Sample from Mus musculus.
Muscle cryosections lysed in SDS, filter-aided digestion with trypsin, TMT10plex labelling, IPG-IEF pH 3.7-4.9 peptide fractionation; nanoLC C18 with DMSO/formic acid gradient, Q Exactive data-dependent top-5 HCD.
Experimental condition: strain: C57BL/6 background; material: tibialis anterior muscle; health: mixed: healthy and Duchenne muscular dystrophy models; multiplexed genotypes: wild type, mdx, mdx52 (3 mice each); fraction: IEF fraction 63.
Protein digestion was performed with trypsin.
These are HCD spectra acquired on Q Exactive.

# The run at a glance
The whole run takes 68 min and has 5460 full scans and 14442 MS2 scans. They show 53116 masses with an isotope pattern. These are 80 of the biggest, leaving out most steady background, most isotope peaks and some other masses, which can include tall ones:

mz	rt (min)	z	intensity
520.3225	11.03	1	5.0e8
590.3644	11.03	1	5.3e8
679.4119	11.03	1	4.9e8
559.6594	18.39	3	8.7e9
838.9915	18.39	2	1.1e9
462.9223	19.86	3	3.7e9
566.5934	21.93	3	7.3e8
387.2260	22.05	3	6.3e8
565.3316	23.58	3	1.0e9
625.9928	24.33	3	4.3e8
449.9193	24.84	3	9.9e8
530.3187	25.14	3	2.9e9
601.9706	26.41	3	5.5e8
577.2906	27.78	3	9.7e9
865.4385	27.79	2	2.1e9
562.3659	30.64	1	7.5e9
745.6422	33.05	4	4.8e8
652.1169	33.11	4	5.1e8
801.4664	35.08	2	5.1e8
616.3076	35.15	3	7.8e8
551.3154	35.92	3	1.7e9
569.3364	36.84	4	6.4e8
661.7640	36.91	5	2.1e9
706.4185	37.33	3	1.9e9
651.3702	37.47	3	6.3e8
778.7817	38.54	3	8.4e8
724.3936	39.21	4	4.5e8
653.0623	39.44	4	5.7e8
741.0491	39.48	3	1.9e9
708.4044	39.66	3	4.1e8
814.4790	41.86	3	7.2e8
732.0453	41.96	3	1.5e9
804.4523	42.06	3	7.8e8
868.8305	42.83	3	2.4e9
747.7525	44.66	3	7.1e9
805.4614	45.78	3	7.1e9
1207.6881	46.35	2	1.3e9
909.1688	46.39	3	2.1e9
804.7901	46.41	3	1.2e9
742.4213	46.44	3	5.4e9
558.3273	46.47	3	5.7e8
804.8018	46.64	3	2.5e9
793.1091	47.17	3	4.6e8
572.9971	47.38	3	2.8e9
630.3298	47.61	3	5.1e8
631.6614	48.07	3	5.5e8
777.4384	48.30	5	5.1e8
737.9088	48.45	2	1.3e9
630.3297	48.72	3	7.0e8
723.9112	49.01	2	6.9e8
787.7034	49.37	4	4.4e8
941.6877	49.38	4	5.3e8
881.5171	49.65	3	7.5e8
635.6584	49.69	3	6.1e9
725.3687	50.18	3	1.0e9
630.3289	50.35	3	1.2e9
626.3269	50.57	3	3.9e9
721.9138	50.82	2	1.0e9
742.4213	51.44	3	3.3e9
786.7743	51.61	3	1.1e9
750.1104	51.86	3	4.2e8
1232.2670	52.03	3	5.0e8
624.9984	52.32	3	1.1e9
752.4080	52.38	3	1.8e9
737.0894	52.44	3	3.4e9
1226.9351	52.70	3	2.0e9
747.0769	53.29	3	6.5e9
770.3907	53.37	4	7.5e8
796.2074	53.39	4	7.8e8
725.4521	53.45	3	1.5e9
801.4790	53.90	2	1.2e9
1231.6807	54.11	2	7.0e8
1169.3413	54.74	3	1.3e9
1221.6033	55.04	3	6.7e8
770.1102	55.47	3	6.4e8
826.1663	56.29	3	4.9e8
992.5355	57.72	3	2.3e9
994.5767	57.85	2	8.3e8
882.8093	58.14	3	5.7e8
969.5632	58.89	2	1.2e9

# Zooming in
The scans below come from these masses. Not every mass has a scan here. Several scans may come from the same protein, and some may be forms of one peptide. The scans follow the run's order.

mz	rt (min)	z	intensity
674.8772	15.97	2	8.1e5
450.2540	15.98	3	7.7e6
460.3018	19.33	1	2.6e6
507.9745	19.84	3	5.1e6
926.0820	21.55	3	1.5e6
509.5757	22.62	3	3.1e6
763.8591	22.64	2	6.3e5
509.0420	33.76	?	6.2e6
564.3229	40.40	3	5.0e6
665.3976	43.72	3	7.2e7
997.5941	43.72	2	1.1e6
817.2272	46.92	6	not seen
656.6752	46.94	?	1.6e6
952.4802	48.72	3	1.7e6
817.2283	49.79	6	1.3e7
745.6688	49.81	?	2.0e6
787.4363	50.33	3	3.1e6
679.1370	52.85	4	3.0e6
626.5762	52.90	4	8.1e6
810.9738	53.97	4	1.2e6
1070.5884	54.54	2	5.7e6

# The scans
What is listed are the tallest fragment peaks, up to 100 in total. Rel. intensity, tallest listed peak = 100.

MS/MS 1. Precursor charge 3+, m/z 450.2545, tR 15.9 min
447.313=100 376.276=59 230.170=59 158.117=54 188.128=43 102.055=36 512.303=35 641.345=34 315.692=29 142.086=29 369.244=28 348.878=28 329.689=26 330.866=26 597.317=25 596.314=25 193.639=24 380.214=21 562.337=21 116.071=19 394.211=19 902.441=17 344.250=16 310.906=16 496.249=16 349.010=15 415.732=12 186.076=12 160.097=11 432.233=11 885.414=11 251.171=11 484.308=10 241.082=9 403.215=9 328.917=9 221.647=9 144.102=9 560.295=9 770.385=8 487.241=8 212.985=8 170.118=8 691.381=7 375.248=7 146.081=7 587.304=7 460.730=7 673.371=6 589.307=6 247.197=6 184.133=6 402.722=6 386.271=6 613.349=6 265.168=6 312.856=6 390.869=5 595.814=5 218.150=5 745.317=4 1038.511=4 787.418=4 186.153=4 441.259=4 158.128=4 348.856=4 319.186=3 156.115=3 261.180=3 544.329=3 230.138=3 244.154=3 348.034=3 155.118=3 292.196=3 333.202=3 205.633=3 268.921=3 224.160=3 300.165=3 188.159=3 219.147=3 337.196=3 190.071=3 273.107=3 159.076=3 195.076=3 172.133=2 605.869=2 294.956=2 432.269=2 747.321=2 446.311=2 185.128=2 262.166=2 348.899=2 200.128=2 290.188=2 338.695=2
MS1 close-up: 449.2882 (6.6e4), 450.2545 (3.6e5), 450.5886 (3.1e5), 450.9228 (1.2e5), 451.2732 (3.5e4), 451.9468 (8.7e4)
ID: [+229.1629]-RE[+14.0157]EEDAK[+229.1629]
Match probability: 90%
From: Troponin T, fast skeletal muscle (Tnnt3, Q9QZ47)
Fragment assignments: y1 = 376.276, y2 = 447.313, y2²⁺ = 224.160, y3 = 562.337, y4 = 691.381, b1 = 386.271, b1²⁺ = 193.639, b2²⁺ = 265.168, b3²⁺ = 329.689, b4 = 787.418, b4²⁺ = 394.211, b5 = 902.441, b6²⁺ = 487.241, y3-H2O = 544.329, y4-H2O = 673.371, b2-NH3 = 512.303, b3-NH3 = 641.345, b4-NH3 = 770.385, b5-NH3 = 885.414, imm E = 102.055, whole tag = 230.170

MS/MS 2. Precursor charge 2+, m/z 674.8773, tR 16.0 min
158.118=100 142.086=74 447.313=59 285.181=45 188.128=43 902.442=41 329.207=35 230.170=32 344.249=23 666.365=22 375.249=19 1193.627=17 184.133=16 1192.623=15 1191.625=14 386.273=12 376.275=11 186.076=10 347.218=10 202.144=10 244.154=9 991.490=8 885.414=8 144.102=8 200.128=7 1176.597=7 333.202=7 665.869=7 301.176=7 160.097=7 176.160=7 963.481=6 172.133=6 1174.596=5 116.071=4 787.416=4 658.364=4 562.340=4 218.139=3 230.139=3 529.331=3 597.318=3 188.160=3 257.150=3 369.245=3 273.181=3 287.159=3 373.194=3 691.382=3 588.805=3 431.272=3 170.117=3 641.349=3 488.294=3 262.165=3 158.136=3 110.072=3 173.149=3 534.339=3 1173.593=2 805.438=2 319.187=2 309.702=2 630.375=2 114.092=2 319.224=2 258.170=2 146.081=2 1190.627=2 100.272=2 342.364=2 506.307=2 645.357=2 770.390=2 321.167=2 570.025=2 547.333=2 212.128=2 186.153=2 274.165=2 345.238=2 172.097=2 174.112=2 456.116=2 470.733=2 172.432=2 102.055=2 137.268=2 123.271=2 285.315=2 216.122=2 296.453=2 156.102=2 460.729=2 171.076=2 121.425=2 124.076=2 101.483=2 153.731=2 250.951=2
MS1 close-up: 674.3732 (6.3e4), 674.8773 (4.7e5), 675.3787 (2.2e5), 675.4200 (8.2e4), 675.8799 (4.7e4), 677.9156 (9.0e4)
Same neutral mass as scan 1, in a different charge state and at about the same time. The peaks in common include scan 1's b1, b4, b5, y1, y2, y3 and y4.
ID: [+229.1629]-RE[+14.0157]EEDAK[+229.1629]
Match probability: 80%
Alternative assignments: [+229.1629]-REE[+14.0157]EDAK[+229.1629] (confidence 5%)
From: Troponin T, fast skeletal muscle (Tnnt3, Q9QZ47)
Fragment assignments (best match): y1 = 376.275, y2 = 447.313, y3 = 562.340, y4 = 691.382, y6 = 963.481, b1 = 386.273, b2 = 529.331, b4 = 787.416, b5 = 902.442, b3-NH3 = 641.349, b4-NH3 = 770.390, b5-NH3 = 885.414, a3 = 630.375, precursor-H2O²⁺ = 665.869, precursor-NH3²⁺ = 666.365, imm E = 102.055, whole tag = 230.170

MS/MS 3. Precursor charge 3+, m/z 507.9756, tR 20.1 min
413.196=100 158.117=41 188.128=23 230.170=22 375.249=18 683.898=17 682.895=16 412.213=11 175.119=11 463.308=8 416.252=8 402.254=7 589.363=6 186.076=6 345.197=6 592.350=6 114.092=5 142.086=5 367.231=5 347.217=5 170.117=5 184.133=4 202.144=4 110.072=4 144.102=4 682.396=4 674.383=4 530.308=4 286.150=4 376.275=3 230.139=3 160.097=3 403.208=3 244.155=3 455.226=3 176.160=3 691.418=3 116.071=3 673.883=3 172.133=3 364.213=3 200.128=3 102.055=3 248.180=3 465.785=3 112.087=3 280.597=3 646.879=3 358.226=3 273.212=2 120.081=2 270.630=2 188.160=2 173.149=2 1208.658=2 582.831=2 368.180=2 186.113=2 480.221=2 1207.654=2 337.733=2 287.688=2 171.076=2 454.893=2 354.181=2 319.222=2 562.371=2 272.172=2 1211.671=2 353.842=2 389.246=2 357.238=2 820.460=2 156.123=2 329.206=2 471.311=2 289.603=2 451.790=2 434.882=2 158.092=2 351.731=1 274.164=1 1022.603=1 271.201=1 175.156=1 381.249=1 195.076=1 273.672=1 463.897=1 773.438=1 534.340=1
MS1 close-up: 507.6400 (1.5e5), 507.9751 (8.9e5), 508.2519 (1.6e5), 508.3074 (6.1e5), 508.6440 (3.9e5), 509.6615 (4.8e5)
ID: [+229.1629]-DK[+229.1629]EVESK[+229.1629]
Match probability: 90%
From: Phosphofurin acidic cluster sorting protein 2 (Pacs2, Q3V3Q7)
Fragment assignments: y1 = 376.275, y2 = 463.308, y3 = 592.350, y4 = 691.418, y5 = 820.460, y6²⁺ = 589.363, b1 = 345.197, b2²⁺ = 351.731, b3²⁺ = 416.252, b4²⁺ = 465.785, b5²⁺ = 530.308, imm E = 102.055, whole tag = 230.170

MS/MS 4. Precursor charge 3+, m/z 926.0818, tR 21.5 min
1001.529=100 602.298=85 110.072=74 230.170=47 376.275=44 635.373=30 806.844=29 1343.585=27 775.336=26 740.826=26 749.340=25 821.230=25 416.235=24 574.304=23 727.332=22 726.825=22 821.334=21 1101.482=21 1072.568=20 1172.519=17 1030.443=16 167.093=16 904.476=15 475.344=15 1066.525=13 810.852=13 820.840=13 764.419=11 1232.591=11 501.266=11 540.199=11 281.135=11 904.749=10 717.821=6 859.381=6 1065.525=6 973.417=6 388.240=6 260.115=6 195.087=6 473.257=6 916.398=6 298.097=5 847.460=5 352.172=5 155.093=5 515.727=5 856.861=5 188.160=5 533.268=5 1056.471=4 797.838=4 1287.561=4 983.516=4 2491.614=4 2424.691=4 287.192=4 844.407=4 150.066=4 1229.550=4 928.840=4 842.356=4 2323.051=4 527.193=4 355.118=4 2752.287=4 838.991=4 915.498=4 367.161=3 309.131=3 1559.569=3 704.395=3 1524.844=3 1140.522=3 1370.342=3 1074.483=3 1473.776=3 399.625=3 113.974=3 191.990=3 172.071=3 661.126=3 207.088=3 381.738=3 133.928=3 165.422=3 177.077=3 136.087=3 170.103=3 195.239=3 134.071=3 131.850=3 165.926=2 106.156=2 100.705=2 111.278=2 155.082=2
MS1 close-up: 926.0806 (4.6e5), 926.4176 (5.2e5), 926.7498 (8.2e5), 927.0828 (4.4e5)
ID: [+229.1629]-GEGEPC[+57.0215]GGGAAGGGHC[+57.0215]APGM[+15.9949]EC[+57.0215]VK[+229.1629]
Match probability: 99%
From: Insulin-like growth factor-binding protein 7 (Igfbp7, Q3UFA6)
Fragment assignments: y1 = 376.275, y2 = 475.344, y3 = 635.373, y4 = 764.419, y7 = 1065.525, y7²⁺ = 533.268, b1 = 287.192, b2 = 416.235, b3 = 473.257, b4 = 602.298, b6 = 859.381, b7 = 916.398, b8 = 973.417, b9 = 1030.443, b10 = 1101.482, b11 = 1172.519, b12 = 1229.550, b14 = 1343.585, b15²⁺ = 740.826, b16²⁺ = 820.840, y6-CH4SO = 904.476, y7-CH4SO = 1001.529, y7-CH4SO²⁺ = 501.266, y8-CH4SO = 1072.568, y9-CH4SO = 1232.591, a2 = 388.240, a4 = 574.304, precursor-CH4SO³⁺ = 904.749, internal-PG = 155.082, internal-GH-CO = 167.093, internal-GGG = 172.071, internal-GH = 195.087, internal-HC[+57.0215] = 298.097, internal-GGGH = 309.131, internal-GHC[+57.0215] = 355.118, imm H = 110.072, whole tag = 230.170

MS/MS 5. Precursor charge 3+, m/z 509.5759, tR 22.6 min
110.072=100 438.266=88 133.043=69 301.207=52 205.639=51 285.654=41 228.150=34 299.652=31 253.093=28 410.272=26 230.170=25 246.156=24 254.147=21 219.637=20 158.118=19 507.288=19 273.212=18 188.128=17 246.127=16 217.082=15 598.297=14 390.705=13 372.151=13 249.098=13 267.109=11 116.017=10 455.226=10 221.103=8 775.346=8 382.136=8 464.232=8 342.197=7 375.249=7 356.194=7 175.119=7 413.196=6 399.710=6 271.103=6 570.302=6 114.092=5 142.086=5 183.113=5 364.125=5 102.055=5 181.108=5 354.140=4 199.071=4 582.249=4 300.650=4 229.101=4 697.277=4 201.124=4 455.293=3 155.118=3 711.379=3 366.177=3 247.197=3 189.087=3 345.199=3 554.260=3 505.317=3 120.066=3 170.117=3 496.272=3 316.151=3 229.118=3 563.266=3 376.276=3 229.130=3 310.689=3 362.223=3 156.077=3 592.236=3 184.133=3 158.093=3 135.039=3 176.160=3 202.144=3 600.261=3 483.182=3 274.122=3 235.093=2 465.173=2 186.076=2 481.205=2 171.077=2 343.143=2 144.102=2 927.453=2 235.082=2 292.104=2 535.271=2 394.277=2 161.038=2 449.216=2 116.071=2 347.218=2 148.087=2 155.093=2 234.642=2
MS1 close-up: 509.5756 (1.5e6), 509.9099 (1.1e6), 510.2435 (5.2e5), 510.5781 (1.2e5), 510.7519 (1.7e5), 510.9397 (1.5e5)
ID: [+229.1629]-AHC[+57.0215]LSEVEHDT
Match probability: 99%
From: Albumin (Alb, P07724)
Fragment assignments: y1 = 120.066, y2 = 235.093, y3 = 372.151, y5 = 600.261, b1 = 301.207, b2 = 438.266, b2²⁺ = 219.637, b3 = 598.297, b3²⁺ = 299.652, b4 = 711.379, b4²⁺ = 356.194, b5²⁺ = 399.710, b6 = 927.453, b6²⁺ = 464.232, y1-H2O = 102.055, y2-H2O = 217.082, y3-H2O = 354.140, y4-H2O = 483.182, y5-H2O = 582.249, b5-H2O²⁺ = 390.705, b6-H2O²⁺ = 455.226, a1 = 273.212, a2 = 410.272, a3 = 570.302, internal-LS-H2O = 183.113, internal-LS = 201.124, internal-EV = 229.118, internal-C[+57.0215]L-CO = 246.127, internal-EH-H2O = 249.098, internal-HD = 253.093, internal-EH = 267.109, internal-C[+57.0215]L = 274.122, internal-SEV = 316.151, internal-EHD-H2O = 364.125, internal-VEH = 366.177, internal-EHD = 382.136, internal-VEHD = 481.205, imm H = 110.072, imm C(cam) = 133.043, whole tag = 230.170

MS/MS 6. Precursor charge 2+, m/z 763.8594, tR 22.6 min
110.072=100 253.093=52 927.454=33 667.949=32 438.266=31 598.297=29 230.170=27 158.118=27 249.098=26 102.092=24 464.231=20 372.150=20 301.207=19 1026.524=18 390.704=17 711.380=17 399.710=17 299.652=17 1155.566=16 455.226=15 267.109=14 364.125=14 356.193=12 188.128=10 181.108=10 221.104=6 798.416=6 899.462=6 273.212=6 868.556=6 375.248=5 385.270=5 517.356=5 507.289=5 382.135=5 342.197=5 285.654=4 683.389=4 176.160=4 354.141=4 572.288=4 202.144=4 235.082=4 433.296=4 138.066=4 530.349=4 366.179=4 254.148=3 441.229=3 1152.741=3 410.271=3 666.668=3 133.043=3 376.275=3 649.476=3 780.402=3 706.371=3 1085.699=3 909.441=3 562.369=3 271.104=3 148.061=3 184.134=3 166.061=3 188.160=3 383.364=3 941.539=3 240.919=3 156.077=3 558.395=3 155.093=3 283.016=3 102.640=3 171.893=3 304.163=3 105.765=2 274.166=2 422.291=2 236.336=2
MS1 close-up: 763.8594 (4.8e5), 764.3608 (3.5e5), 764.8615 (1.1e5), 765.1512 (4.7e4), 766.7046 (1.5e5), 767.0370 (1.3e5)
Same neutral mass as scan 5, at another charge and at about the same time. Shared peaks include scan 5's b1, b2, b3, b4, b5²⁺, b6, b6²⁺ and y3.
ID: [+229.1629]-AHC[+57.0215]LSEVEHDT
Match probability: 99%
From: Albumin (Alb, P07724)
Fragment assignments: y3 = 372.150, b1 = 301.207, b2 = 438.266, b3 = 598.297, b4 = 711.380, b5 = 798.416, b5²⁺ = 399.710, b6 = 927.454, b6²⁺ = 464.231, b7 = 1026.524, b8 = 1155.566, y3-H2O = 354.141, b5-H2O = 780.402, b5-H2O²⁺ = 390.704, b6-H2O = 909.441, b6-H2O²⁺ = 455.226, a1 = 273.212, a2 = 410.271, a4 = 683.389, a6 = 899.462, internal-EH-H2O = 249.098, internal-HD = 253.093, internal-EH = 267.109, internal-EHD-H2O = 364.125, internal-VEH = 366.179, internal-EHD = 382.135, imm H = 110.072, imm C(cam) = 133.043, whole tag = 230.170

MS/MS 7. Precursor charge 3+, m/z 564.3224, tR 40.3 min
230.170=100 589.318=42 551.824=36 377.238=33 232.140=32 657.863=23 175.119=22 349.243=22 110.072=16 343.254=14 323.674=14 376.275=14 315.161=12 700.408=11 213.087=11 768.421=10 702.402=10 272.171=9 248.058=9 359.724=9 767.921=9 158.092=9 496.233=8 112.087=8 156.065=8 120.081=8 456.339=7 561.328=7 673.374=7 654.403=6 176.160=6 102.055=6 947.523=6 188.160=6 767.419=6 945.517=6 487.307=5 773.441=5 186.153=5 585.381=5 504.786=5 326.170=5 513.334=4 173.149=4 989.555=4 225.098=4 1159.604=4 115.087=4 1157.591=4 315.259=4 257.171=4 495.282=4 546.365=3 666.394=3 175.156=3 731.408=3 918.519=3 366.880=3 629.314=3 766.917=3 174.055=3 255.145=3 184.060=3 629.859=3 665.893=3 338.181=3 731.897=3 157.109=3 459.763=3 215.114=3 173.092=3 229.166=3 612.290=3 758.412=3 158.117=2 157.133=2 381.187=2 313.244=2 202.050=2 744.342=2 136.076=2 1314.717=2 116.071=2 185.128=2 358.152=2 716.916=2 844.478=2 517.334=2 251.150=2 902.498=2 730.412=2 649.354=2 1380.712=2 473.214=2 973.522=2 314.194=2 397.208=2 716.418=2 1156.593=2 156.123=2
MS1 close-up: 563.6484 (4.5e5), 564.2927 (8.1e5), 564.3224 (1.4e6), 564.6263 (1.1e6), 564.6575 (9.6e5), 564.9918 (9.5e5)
ID: [+229.1629]-FPDLAAEK[+229.1629]EGR
Match probability: 99%
From: Coiled-coil domain-containing protein 25 (Ccdc25, Q78PG9)
Fragment assignments: y1 = 175.119, y2 = 232.140, y4²⁺ = 359.724, y6 = 918.519, y6²⁺ = 459.763, y7 = 989.555, y7²⁺ = 495.282, y8²⁺ = 551.824, y10 = 1314.717, y10²⁺ = 657.863, b1 = 377.238, b3 = 589.318, b4 = 702.402, b5 = 773.441, b6 = 844.478, b7 = 973.522, b8²⁺ = 665.893, b9²⁺ = 730.412, y1-H2O = 157.109, y1-NH3 = 158.092, y2-NH3 = 215.114, y10-NH3²⁺ = 649.354, a1 = 349.243, a3 = 561.328, a7 = 945.517, internal-PDL = 326.170, internal-PDLA = 397.208, internal-EK[+229.1629]EG = 673.374, imm E = 102.055, imm R-NH3 = 112.087, imm F = 120.081, whole tag = 230.170, b8²⁺ isotope = 666.394

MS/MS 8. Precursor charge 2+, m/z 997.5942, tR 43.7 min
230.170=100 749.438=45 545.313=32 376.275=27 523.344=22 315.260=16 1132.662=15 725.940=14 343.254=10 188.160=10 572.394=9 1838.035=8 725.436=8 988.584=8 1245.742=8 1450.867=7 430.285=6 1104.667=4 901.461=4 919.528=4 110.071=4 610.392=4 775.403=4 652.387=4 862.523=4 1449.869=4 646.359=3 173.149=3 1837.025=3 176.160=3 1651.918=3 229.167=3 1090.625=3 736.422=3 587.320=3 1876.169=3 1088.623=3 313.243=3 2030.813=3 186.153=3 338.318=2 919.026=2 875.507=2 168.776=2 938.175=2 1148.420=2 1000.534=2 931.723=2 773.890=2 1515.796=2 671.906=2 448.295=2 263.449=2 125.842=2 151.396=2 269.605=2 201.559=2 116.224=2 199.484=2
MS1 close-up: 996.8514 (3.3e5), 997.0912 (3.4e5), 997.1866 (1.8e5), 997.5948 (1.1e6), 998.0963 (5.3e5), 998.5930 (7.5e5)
ID: [+229.1629]-ISDTEK[+229.1629]LPEFK[+229.1629]
Match probability: 99%
From: Phosphorylase b kinase regulatory subunit beta (Phkb, Q7TSH2)
Fragment assignments: y1 = 376.275, y2 = 523.344, y3 = 652.387, y4 = 749.438, y5 = 862.523, y6²⁺ = 610.392, y8 = 1449.869, y8²⁺ = 725.436, y10 = 1651.918, b1 = 343.254, b2 = 430.285, b3 = 545.313, b4 = 646.359, b5 = 775.403, b6 = 1132.662, b7 = 1245.742, b8²⁺ = 671.906, b9²⁺ = 736.422, a1 = 315.260, a6 = 1104.667, precursor-H2O²⁺ = 988.584, whole tag = 230.170

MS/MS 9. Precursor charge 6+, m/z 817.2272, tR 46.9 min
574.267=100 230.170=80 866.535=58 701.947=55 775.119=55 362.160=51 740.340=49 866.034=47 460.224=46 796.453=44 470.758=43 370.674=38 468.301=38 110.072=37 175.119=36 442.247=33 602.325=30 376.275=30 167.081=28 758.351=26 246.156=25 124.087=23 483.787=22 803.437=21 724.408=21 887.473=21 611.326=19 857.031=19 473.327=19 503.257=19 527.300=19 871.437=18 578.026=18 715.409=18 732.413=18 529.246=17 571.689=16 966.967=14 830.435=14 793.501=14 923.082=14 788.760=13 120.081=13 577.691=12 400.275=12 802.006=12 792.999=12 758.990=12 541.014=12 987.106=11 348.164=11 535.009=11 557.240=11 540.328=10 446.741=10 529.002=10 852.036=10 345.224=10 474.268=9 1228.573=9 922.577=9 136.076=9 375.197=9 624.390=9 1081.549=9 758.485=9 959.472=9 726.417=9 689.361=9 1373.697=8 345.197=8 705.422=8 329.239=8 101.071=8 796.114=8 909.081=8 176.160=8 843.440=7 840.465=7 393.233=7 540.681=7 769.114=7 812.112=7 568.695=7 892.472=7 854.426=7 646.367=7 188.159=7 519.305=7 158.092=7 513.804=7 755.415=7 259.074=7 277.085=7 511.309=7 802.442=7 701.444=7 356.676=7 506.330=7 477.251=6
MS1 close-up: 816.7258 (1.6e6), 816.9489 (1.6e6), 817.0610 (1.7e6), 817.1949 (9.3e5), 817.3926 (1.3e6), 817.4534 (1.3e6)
ID: [+229.1629]-DDNPSLPPFERPEAEAM[+15.9949]C[+57.0215]TSFK[+229.1629]ENPTTFMGHYLHEVAR at M+3
Match probability: 35%
Alternative assignments: [+229.1629]-DDNPSLPPFERPEAEAMC[+57.0215]TSFK[+229.1629]ENPTTFM[+15.9949]GHYLHEVAR at M+3 (confidence 30%); [+229.1629]-DDNPSLPPFERPEAEAMC[+57.0215]TSFK[+229.1629]EN[+0.9840]PTTFM[+15.9949]GHYLHEVAR at M+2 (confidence 5%)
From: Albumin (Alb, P07724), if the peptide is right
Fragment assignments (best match): y1 = 175.119, y2 = 246.156, y3 = 345.224, y4 = 474.268, y5 = 611.326, y6 = 724.408, y7 = 887.473, y9 = 1081.549, b1 = 345.197, b2 = 460.224, b3 = 574.267, b5 = 758.351, b6 = 871.437, b28³⁺ = 1228.573, y1-NH3 = 158.092, b3-NH3 = 557.240, b5-H2O = 740.340, a6 = 843.440, imm H = 110.072, imm F = 120.081, imm Y = 136.076, whole tag = 230.170

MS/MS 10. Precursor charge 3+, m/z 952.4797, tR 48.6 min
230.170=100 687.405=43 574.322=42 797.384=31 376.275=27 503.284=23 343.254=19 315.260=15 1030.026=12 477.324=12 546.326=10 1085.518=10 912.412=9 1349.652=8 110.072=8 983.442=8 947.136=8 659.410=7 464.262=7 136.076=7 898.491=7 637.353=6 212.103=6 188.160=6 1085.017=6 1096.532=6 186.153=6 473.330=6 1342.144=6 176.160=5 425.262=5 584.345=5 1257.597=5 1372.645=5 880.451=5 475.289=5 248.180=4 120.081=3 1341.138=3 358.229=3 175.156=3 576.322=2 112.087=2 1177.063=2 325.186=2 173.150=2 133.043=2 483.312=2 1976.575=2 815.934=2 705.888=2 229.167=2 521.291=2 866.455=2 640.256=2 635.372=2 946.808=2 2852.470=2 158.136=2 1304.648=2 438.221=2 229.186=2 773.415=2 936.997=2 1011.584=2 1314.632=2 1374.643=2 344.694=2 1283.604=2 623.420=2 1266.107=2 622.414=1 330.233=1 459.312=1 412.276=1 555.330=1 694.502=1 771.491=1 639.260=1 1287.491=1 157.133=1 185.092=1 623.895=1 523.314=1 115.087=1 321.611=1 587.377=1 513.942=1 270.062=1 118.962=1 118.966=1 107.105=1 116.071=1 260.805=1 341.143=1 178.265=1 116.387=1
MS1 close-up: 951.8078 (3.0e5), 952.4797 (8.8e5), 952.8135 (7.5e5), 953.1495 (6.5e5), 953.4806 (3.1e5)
ID: [+229.1629]-LC[+57.0215]AIPNLRENYGELADC[+57.0215]C[+57.0215]TK[+229.1629]
Match probability: 99%
From: Albumin (Alb, P07724)
Fragment assignments: y1 = 376.275, y2 = 477.324, y3 = 637.353, y4 = 797.384, y5 = 912.412, y6 = 983.442, y7 = 1096.532, y16²⁺ = 1085.017, b1 = 343.254, b2 = 503.284, b3 = 574.322, b4 = 687.405, b7 = 1011.584, b8²⁺ = 584.345, b10²⁺ = 705.888, b12²⁺ = 815.934, b13²⁺ = 880.451, b14²⁺ = 936.997, b16²⁺ = 1030.026, y2-H2O = 459.312, a1 = 315.260, a2 = 475.289, a3 = 546.326, a4 = 659.410, precursor-NH3³⁺ = 946.808, internal-PN = 212.103, internal-IPN = 325.186, imm R-NH3 = 112.087, imm C(cam) = 133.043, imm Y = 136.076, whole tag = 230.170, y16²⁺ isotope = 1085.518

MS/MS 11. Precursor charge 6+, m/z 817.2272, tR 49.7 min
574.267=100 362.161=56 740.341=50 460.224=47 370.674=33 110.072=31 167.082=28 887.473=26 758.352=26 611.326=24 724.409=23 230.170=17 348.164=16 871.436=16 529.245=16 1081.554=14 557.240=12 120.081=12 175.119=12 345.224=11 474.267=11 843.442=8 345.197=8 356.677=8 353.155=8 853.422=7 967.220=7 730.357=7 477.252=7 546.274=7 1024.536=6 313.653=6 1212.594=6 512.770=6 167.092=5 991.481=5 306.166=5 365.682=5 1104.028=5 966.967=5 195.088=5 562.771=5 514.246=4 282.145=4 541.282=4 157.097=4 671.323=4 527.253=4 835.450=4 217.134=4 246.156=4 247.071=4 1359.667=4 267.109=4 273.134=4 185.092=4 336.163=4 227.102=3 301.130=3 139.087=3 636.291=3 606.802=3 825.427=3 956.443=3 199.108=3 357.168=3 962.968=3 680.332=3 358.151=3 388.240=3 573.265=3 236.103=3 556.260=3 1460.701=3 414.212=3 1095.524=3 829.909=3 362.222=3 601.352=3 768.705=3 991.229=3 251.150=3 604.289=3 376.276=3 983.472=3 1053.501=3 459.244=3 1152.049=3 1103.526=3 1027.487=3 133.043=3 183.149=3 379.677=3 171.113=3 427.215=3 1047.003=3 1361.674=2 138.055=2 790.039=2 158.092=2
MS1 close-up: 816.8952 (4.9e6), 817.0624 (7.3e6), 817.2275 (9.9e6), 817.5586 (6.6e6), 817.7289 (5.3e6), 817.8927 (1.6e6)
ID: [+229.1629]-DDNPSLPPFERPEAEAM[+15.9949]C[+57.0215]TSFK[+229.1629]ENPTTFMGHYLHEVAR at M+3
Match probability: 55%
Alternative assignments: [+229.1629]-DDNPSLPPFERPEAEAM[+15.9949]C[+57.0215]TSFK[+229.1629]EN[+0.9840]PTTFMGHYLHEVAR at M+2 (confidence 15%); [+229.1629]-DDNPSLP[+15.9949]PFERPEAEAMC[+57.0215]TSFK[+229.1629]ENPTTFMGHYLHEVAR at M+3 (confidence 10%); [+229.1629]-DDNPSLPP[+15.9949]FERPEAEAMC[+57.0215]TSFK[+229.1629]ENPTTFMGHYLHEVAR at M+3 (confidence 10%)
From: Albumin (Alb, P07724)
Fragment assignments (best match): y1 = 175.119, y2 = 246.156, y3 = 345.224, y4 = 474.267, y5 = 611.326, y5²⁺ = 306.166, y6 = 724.409, y7 = 887.473, y8 = 1024.536, y8²⁺ = 512.770, y9 = 1081.554, y9²⁺ = 541.282, y10²⁺ = 606.802, y11 = 1359.667, y11²⁺ = 680.332, y12 = 1460.701, y14²⁺ = 829.909, y23³⁺ = 991.481, b1 = 345.197, b2 = 460.224, b3 = 574.267, b4 = 671.323, b5 = 758.352, b6 = 871.436, y1-NH3 = 158.092, b3-H2O = 556.260, b3-NH3 = 557.240, b5-H2O = 740.341, b6-H2O = 853.422, a3 = 546.274, a5 = 730.357, a6 = 843.442, internal-PS-CO = 157.097, internal-PS-H2O = 167.082, internal-GH-CO = 167.092, internal-VA = 171.113, internal-PS = 185.092, internal-GH = 195.088, internal-PT = 199.108, internal-PE = 227.102, internal-LH = 251.150, internal-HE = 267.109, internal-HY-CO = 273.134, internal-HY = 301.130, internal-GHY = 358.151, internal-HYL = 414.212, internal-K[+229.1629]EN = 601.352, imm H = 110.072, imm F = 120.081, imm C(cam) = 133.043, whole tag = 230.170

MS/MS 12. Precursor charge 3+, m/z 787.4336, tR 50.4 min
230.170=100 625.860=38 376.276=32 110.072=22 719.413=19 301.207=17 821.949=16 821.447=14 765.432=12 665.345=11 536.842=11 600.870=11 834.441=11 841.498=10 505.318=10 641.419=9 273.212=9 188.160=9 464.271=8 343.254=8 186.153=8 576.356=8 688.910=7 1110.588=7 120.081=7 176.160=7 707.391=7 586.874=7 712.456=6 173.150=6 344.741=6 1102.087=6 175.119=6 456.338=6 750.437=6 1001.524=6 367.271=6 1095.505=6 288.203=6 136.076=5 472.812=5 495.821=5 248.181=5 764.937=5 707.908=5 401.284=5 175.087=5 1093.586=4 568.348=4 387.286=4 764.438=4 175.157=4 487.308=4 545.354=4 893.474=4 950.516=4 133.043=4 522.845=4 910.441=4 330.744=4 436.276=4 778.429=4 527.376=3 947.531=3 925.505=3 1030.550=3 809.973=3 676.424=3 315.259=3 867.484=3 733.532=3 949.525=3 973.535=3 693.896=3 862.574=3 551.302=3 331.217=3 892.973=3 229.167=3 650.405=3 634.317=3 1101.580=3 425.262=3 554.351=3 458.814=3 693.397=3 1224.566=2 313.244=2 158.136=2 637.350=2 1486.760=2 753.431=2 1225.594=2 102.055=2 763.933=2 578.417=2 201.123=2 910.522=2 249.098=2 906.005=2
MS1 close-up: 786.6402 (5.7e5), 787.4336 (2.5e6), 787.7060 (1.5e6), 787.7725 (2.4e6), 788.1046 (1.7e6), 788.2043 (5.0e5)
ID: [+229.1629]-AYSNIK[+229.1629]DYIDE[+14.0157]AEK[+229.1629]
Match probability: 90%
From: Laminin subunit alpha-2 (Lama2, Q60675)
Fragment assignments: y1 = 376.276, y2 = 505.318, y3 = 576.356, y4 = 719.413, y5 = 834.441, y6 = 947.531, y7 = 1110.588, y13²⁺ = 1030.550, b1 = 301.207, b2 = 464.271, b3 = 551.302, b4 = 665.345, b5 = 778.429, b6²⁺ = 568.348, b7²⁺ = 625.860, b8²⁺ = 707.391, b9²⁺ = 763.933, b10²⁺ = 821.447, b11²⁺ = 892.973, y2-H2O = 487.308, a1 = 273.212, a2 = 436.276, a4 = 637.350, a5 = 750.437, imm E = 102.055, imm Y = 136.076, whole tag = 230.170, b9²⁺ isotope = 764.438, b9²⁺ 2nd isotope = 764.937, b10²⁺ isotope = 821.949, b11²⁺ isotope = 893.474

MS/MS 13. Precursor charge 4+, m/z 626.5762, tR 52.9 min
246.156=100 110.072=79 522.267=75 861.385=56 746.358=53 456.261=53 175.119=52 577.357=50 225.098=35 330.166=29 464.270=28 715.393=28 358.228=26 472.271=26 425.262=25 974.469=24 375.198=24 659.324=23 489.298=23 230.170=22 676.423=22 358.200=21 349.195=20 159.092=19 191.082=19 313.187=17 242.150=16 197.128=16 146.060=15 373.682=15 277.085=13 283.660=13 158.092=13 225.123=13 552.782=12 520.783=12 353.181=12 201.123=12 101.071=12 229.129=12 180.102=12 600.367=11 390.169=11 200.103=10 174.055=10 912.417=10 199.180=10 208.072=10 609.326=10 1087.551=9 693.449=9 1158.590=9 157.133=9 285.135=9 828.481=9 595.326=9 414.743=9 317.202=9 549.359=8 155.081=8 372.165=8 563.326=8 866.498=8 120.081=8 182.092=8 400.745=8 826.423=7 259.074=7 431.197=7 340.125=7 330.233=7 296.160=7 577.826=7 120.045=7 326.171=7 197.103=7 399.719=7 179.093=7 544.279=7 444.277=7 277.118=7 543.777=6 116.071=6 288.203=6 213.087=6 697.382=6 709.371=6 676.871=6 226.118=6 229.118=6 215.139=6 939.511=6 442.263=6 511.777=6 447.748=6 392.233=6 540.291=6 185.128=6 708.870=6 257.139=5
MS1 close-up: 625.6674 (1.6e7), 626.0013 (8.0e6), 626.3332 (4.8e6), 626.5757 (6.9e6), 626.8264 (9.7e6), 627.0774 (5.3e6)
ID: QNK[+229.1629]DLM[+15.9949]ELQALIDSHFEAR
Match probability: 99%
From: Troponin T, fast skeletal muscle (Tnnt3, Q9QZ47)
Fragment assignments: y1 = 175.119, y2 = 246.156, y3 = 375.198, y4 = 522.267, y5 = 659.324, y5²⁺ = 330.166, y6 = 746.358, y6²⁺ = 373.682, y7 = 861.385, y7²⁺ = 431.197, y8 = 974.469, y9 = 1087.551, y9²⁺ = 544.279, y10 = 1158.590, b3 = 600.367, b4 = 715.393, b4²⁺ = 358.200, b5 = 828.481, b5²⁺ = 414.743, b7²⁺ = 552.782, b8²⁺ = 609.326, b10²⁺ = 708.870, y1-NH3 = 158.092, y2-NH3 = 229.129, b2-H2O = 225.098, b4-H2O = 697.382, b4-H2O²⁺ = 349.195, b7-H2O²⁺ = 543.777, a1 = 101.071, internal-AL-CO = 157.133, internal-AL = 185.128, internal-QA = 200.103, internal-DL-CO = 201.123, internal-DL = 229.118, internal-LQ = 242.150, internal-HF-CO = 257.139, internal-M[+15.9949]E-H2O = 259.074, internal-M[+15.9949]E = 277.085, internal-FE = 277.118, internal-HF = 285.135, internal-LQA = 313.187, internal-DSH = 340.125, internal-SHF = 372.165, internal-LM[+15.9949]E = 390.169, imm H = 110.072, imm F = 120.081, whole tag = 230.170, b10²⁺ isotope = 709.371

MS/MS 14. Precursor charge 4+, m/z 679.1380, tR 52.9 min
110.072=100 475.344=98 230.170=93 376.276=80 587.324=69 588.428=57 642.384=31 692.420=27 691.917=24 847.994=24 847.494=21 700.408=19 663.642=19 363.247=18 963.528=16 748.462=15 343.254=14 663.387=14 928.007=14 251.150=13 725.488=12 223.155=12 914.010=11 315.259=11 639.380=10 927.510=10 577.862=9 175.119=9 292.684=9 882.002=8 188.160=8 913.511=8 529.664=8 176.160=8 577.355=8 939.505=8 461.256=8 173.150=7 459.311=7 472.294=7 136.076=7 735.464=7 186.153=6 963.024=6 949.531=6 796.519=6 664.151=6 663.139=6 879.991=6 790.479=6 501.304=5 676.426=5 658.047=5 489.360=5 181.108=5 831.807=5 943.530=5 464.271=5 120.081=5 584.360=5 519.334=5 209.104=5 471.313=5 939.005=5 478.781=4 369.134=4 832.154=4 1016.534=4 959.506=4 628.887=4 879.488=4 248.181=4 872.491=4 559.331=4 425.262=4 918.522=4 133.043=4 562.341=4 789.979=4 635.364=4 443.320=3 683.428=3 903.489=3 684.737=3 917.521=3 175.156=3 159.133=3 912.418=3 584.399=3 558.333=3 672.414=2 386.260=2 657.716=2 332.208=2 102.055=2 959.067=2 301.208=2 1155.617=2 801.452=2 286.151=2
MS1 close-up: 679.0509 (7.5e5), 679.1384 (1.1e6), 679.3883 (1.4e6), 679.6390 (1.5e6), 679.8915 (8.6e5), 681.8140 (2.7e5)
ID: [+229.1629]-IEDIPK[+229.1629]EVLM[+15.9949]DC[+57.0215]AHLVK[+229.1629]
Match probability: 99%
From: Coiled-coil domain-containing protein 25 (Ccdc25, Q78PG9)
Fragment assignments: y1 = 376.276, y2 = 475.344, y3 = 588.428, y4 = 725.488, y4²⁺ = 363.247, y5 = 796.519, y6²⁺ = 478.781, b1 = 343.254, b2 = 472.294, b3 = 587.324, b4 = 700.408, b6²⁺ = 577.862, b7²⁺ = 642.384, b8²⁺ = 691.917, b9²⁺ = 748.462, b11²⁺ = 879.488, b12²⁺ = 959.506, a1 = 315.259, a3 = 559.331, a4 = 672.414, precursor-CH4SO⁴⁺ = 663.139, internal-AH-CO = 181.108, internal-AH = 209.104, internal-HL-CO = 223.155, internal-HL = 251.150, internal-C[+57.0215]AH = 369.134, internal-PK[+229.1629]E = 584.360, internal-DIPK[+229.1629] = 683.428, imm E = 102.055, imm H = 110.072, imm C(cam) = 133.043, whole tag = 230.170, precursor-CH4SO⁴⁺ isotope = 663.387, precursor-CH4SO⁴⁺ 2nd isotope = 663.642, b8²⁺ isotope = 692.420, b11²⁺ isotope = 879.991

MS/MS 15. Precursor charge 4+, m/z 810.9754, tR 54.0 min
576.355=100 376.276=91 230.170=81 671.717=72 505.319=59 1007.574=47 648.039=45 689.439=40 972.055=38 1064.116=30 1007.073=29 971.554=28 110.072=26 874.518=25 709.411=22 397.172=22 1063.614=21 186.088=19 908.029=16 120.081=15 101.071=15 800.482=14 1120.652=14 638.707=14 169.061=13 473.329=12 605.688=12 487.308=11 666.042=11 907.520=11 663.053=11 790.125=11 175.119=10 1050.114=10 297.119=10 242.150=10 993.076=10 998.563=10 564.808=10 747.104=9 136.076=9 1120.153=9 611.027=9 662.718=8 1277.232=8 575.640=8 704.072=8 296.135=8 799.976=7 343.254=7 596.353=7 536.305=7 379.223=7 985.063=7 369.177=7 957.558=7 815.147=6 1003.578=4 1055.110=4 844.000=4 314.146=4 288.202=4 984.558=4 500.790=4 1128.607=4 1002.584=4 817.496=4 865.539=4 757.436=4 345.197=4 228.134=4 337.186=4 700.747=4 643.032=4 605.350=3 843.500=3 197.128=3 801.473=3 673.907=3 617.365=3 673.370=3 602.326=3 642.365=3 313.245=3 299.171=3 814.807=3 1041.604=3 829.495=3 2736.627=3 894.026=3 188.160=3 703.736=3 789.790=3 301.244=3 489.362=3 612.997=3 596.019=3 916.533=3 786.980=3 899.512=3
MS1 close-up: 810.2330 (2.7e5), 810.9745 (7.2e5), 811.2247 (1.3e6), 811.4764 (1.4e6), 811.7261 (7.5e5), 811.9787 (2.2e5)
ID: [+229.1629]-LREEIEELK[+229.1629]SQQALLQGQLAEK[+229.1629]
Match probability: 99%
From: General vesicular transport factor p115 (Uso1, Q9Z1Z0)
Fragment assignments: y1 = 376.276, y2 = 505.319, y3 = 576.355, y4 = 689.439, y5 = 817.496, y6 = 874.518, y7 = 1002.584, b1 = 343.254, b4 = 757.436, b4²⁺ = 379.223, b7 = 1128.607, b7²⁺ = 564.808, b9²⁺ = 799.976, b10²⁺ = 843.500, b11²⁺ = 907.520, b11³⁺ = 605.350, b12²⁺ = 971.554, b12³⁺ = 648.039, b13²⁺ = 1007.073, b13³⁺ = 671.717, b14²⁺ = 1063.614, b14³⁺ = 709.411, b15²⁺ = 1120.153, b15³⁺ = 747.104, b16³⁺ = 789.790, y2-H2O = 487.308, y7-H2O = 984.558, b13-NH3²⁺ = 998.563, b14-NH3²⁺ = 1055.110, internal-QG = 186.088, internal-LQ = 242.150, internal-LQG = 299.171, internal-QGQ = 314.146, imm Q = 101.071, whole tag = 230.170, b10²⁺ isotope = 844.000, b11²⁺ isotope = 908.029, b12²⁺ isotope = 972.055, b13²⁺ isotope = 1007.574, b14²⁺ isotope = 1064.116, b15²⁺ isotope = 1120.652

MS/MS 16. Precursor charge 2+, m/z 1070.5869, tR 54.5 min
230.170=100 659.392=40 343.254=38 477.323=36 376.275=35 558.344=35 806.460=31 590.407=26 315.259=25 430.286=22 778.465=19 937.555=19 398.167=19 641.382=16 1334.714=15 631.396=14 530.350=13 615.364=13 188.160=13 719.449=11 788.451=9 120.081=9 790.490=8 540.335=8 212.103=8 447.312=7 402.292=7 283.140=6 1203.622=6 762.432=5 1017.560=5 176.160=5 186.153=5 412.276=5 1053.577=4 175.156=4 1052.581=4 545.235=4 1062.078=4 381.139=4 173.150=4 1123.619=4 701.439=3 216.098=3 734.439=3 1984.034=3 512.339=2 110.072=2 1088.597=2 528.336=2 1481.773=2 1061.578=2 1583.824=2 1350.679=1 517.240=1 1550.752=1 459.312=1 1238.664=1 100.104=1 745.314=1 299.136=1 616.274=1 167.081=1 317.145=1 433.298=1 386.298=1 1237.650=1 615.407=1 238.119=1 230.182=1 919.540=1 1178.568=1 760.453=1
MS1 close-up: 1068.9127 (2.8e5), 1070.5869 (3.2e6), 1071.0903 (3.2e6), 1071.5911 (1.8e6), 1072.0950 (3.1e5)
ID: [+229.1629]-LSQTFPNADFAEITK[+229.1629]
Match probability: 99%
From: Albumin (Alb, P07724)
Fragment assignments: y1 = 376.275, y2 = 477.323, y3 = 590.407, y4 = 719.449, y5 = 790.490, y6 = 937.555, y7 = 1052.581, y8 = 1123.619, y10 = 1334.714, y11 = 1481.773, b1 = 343.254, b2 = 430.286, b3 = 558.344, b4 = 659.392, b5 = 806.460, b7 = 1017.560, b8 = 1088.597, b9 = 1203.622, b10 = 1350.679, y2-H2O = 459.312, y4-H2O = 701.439, y6-H2O = 919.540, b2-H2O = 412.276, b3-H2O = 540.335, b4-H2O = 641.382, b5-H2O = 788.451, a1 = 315.259, a2 = 402.292, a3 = 530.350, a4 = 631.396, a5 = 778.465, precursor-H2O²⁺ = 1061.578, precursor-NH3²⁺ = 1062.078, internal-PN = 212.103, internal-SQ = 216.098, internal-PNA = 283.140, internal-SQT-H2O = 299.136, internal-SQT = 317.145, internal-PNAD = 398.167, internal-PNADF = 545.235, internal-PNADFA = 616.274, imm F = 120.081, whole tag = 230.170, y7 isotope = 1053.577

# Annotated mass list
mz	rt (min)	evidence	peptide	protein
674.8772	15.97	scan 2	[+229.1629]-RE[+14.0157]EEDAK[+229.1629] (site uncertain)	Tnnt3
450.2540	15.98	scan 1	[+229.1629]-RE[+14.0157]EEDAK[+229.1629]	Tnnt3
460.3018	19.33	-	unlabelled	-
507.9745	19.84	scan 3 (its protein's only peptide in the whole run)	[+229.1629]-DK[+229.1629]EVESK[+229.1629]	Pacs2 (rests on one peptide)
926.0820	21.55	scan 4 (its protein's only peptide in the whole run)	[+229.1629]-GEGEPC[+57.0215]GGGAAGGGHC[+57.0215]APGM[+15.9949]EC[+57.0215]VK[+229.1629]	Igfbp7 (rests on one peptide)
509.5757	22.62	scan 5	[+229.1629]-AHC[+57.0215]LSEVEHDT	Alb
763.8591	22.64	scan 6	[+229.1629]-AHC[+57.0215]LSEVEHDT	Alb
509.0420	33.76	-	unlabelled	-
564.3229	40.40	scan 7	[+229.1629]-FPDLAAEK[+229.1629]EGR	Ccdc25
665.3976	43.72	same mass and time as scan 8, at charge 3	[+229.1629]-ISDTEK[+229.1629]LPEFK[+229.1629]	Phkb
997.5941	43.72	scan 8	[+229.1629]-ISDTEK[+229.1629]LPEFK[+229.1629]	Phkb
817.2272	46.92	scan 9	[+229.1629]-DDNPSLPPFERPEAEAM[+15.9949]C[+57.0215]TSFK[+229.1629]ENPTTFMGHYLHEVAR at M+3 (only a guess)	Alb, if the peptide is right
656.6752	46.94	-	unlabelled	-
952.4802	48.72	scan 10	[+229.1629]-LC[+57.0215]AIPNLRENYGELADC[+57.0215]C[+57.0215]TK[+229.1629]	Alb
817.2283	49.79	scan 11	[+229.1629]-DDNPSLPPFERPEAEAM[+15.9949]C[+57.0215]TSFK[+229.1629]ENPTTFMGHYLHEVAR at M+3 (modification uncertain)	Alb
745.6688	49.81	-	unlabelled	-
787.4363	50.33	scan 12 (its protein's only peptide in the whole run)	[+229.1629]-AYSNIK[+229.1629]DYIDE[+14.0157]AEK[+229.1629]	Lama2 (rests on one peptide)
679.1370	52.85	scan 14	[+229.1629]-IEDIPK[+229.1629]EVLM[+15.9949]DC[+57.0215]AHLVK[+229.1629]	Ccdc25
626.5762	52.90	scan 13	QNK[+229.1629]DLM[+15.9949]ELQALIDSHFEAR	Tnnt3
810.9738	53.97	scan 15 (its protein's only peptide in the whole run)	[+229.1629]-LREEIEELK[+229.1629]SQQALLQGQLAEK[+229.1629]	Uso1 (rests on one peptide)
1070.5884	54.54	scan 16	[+229.1629]-LSQTFPNADFAEITK[+229.1629]	Alb

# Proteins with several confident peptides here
- Scans 1, 2 and 13: 2 peptides of Troponin T, fast skeletal muscle (Tnnt3, Q9QZ47). These scans cover residues 78-96 and 142-148 of its 272 residues.
- Scans 5, 6, 10, 11 and 16: 4 peptides of Albumin (Alb, P07724). These scans cover residues 98-117, 131-168, 243-257 and 311-321 of its 608 residues. Scan 9 may belong here too.
- Scans 7 and 14: 2 peptides of Coiled-coil domain-containing protein 25 (Ccdc25, Q78PG9). These scans cover residues 60-76 and 141-151 of its 208 residues.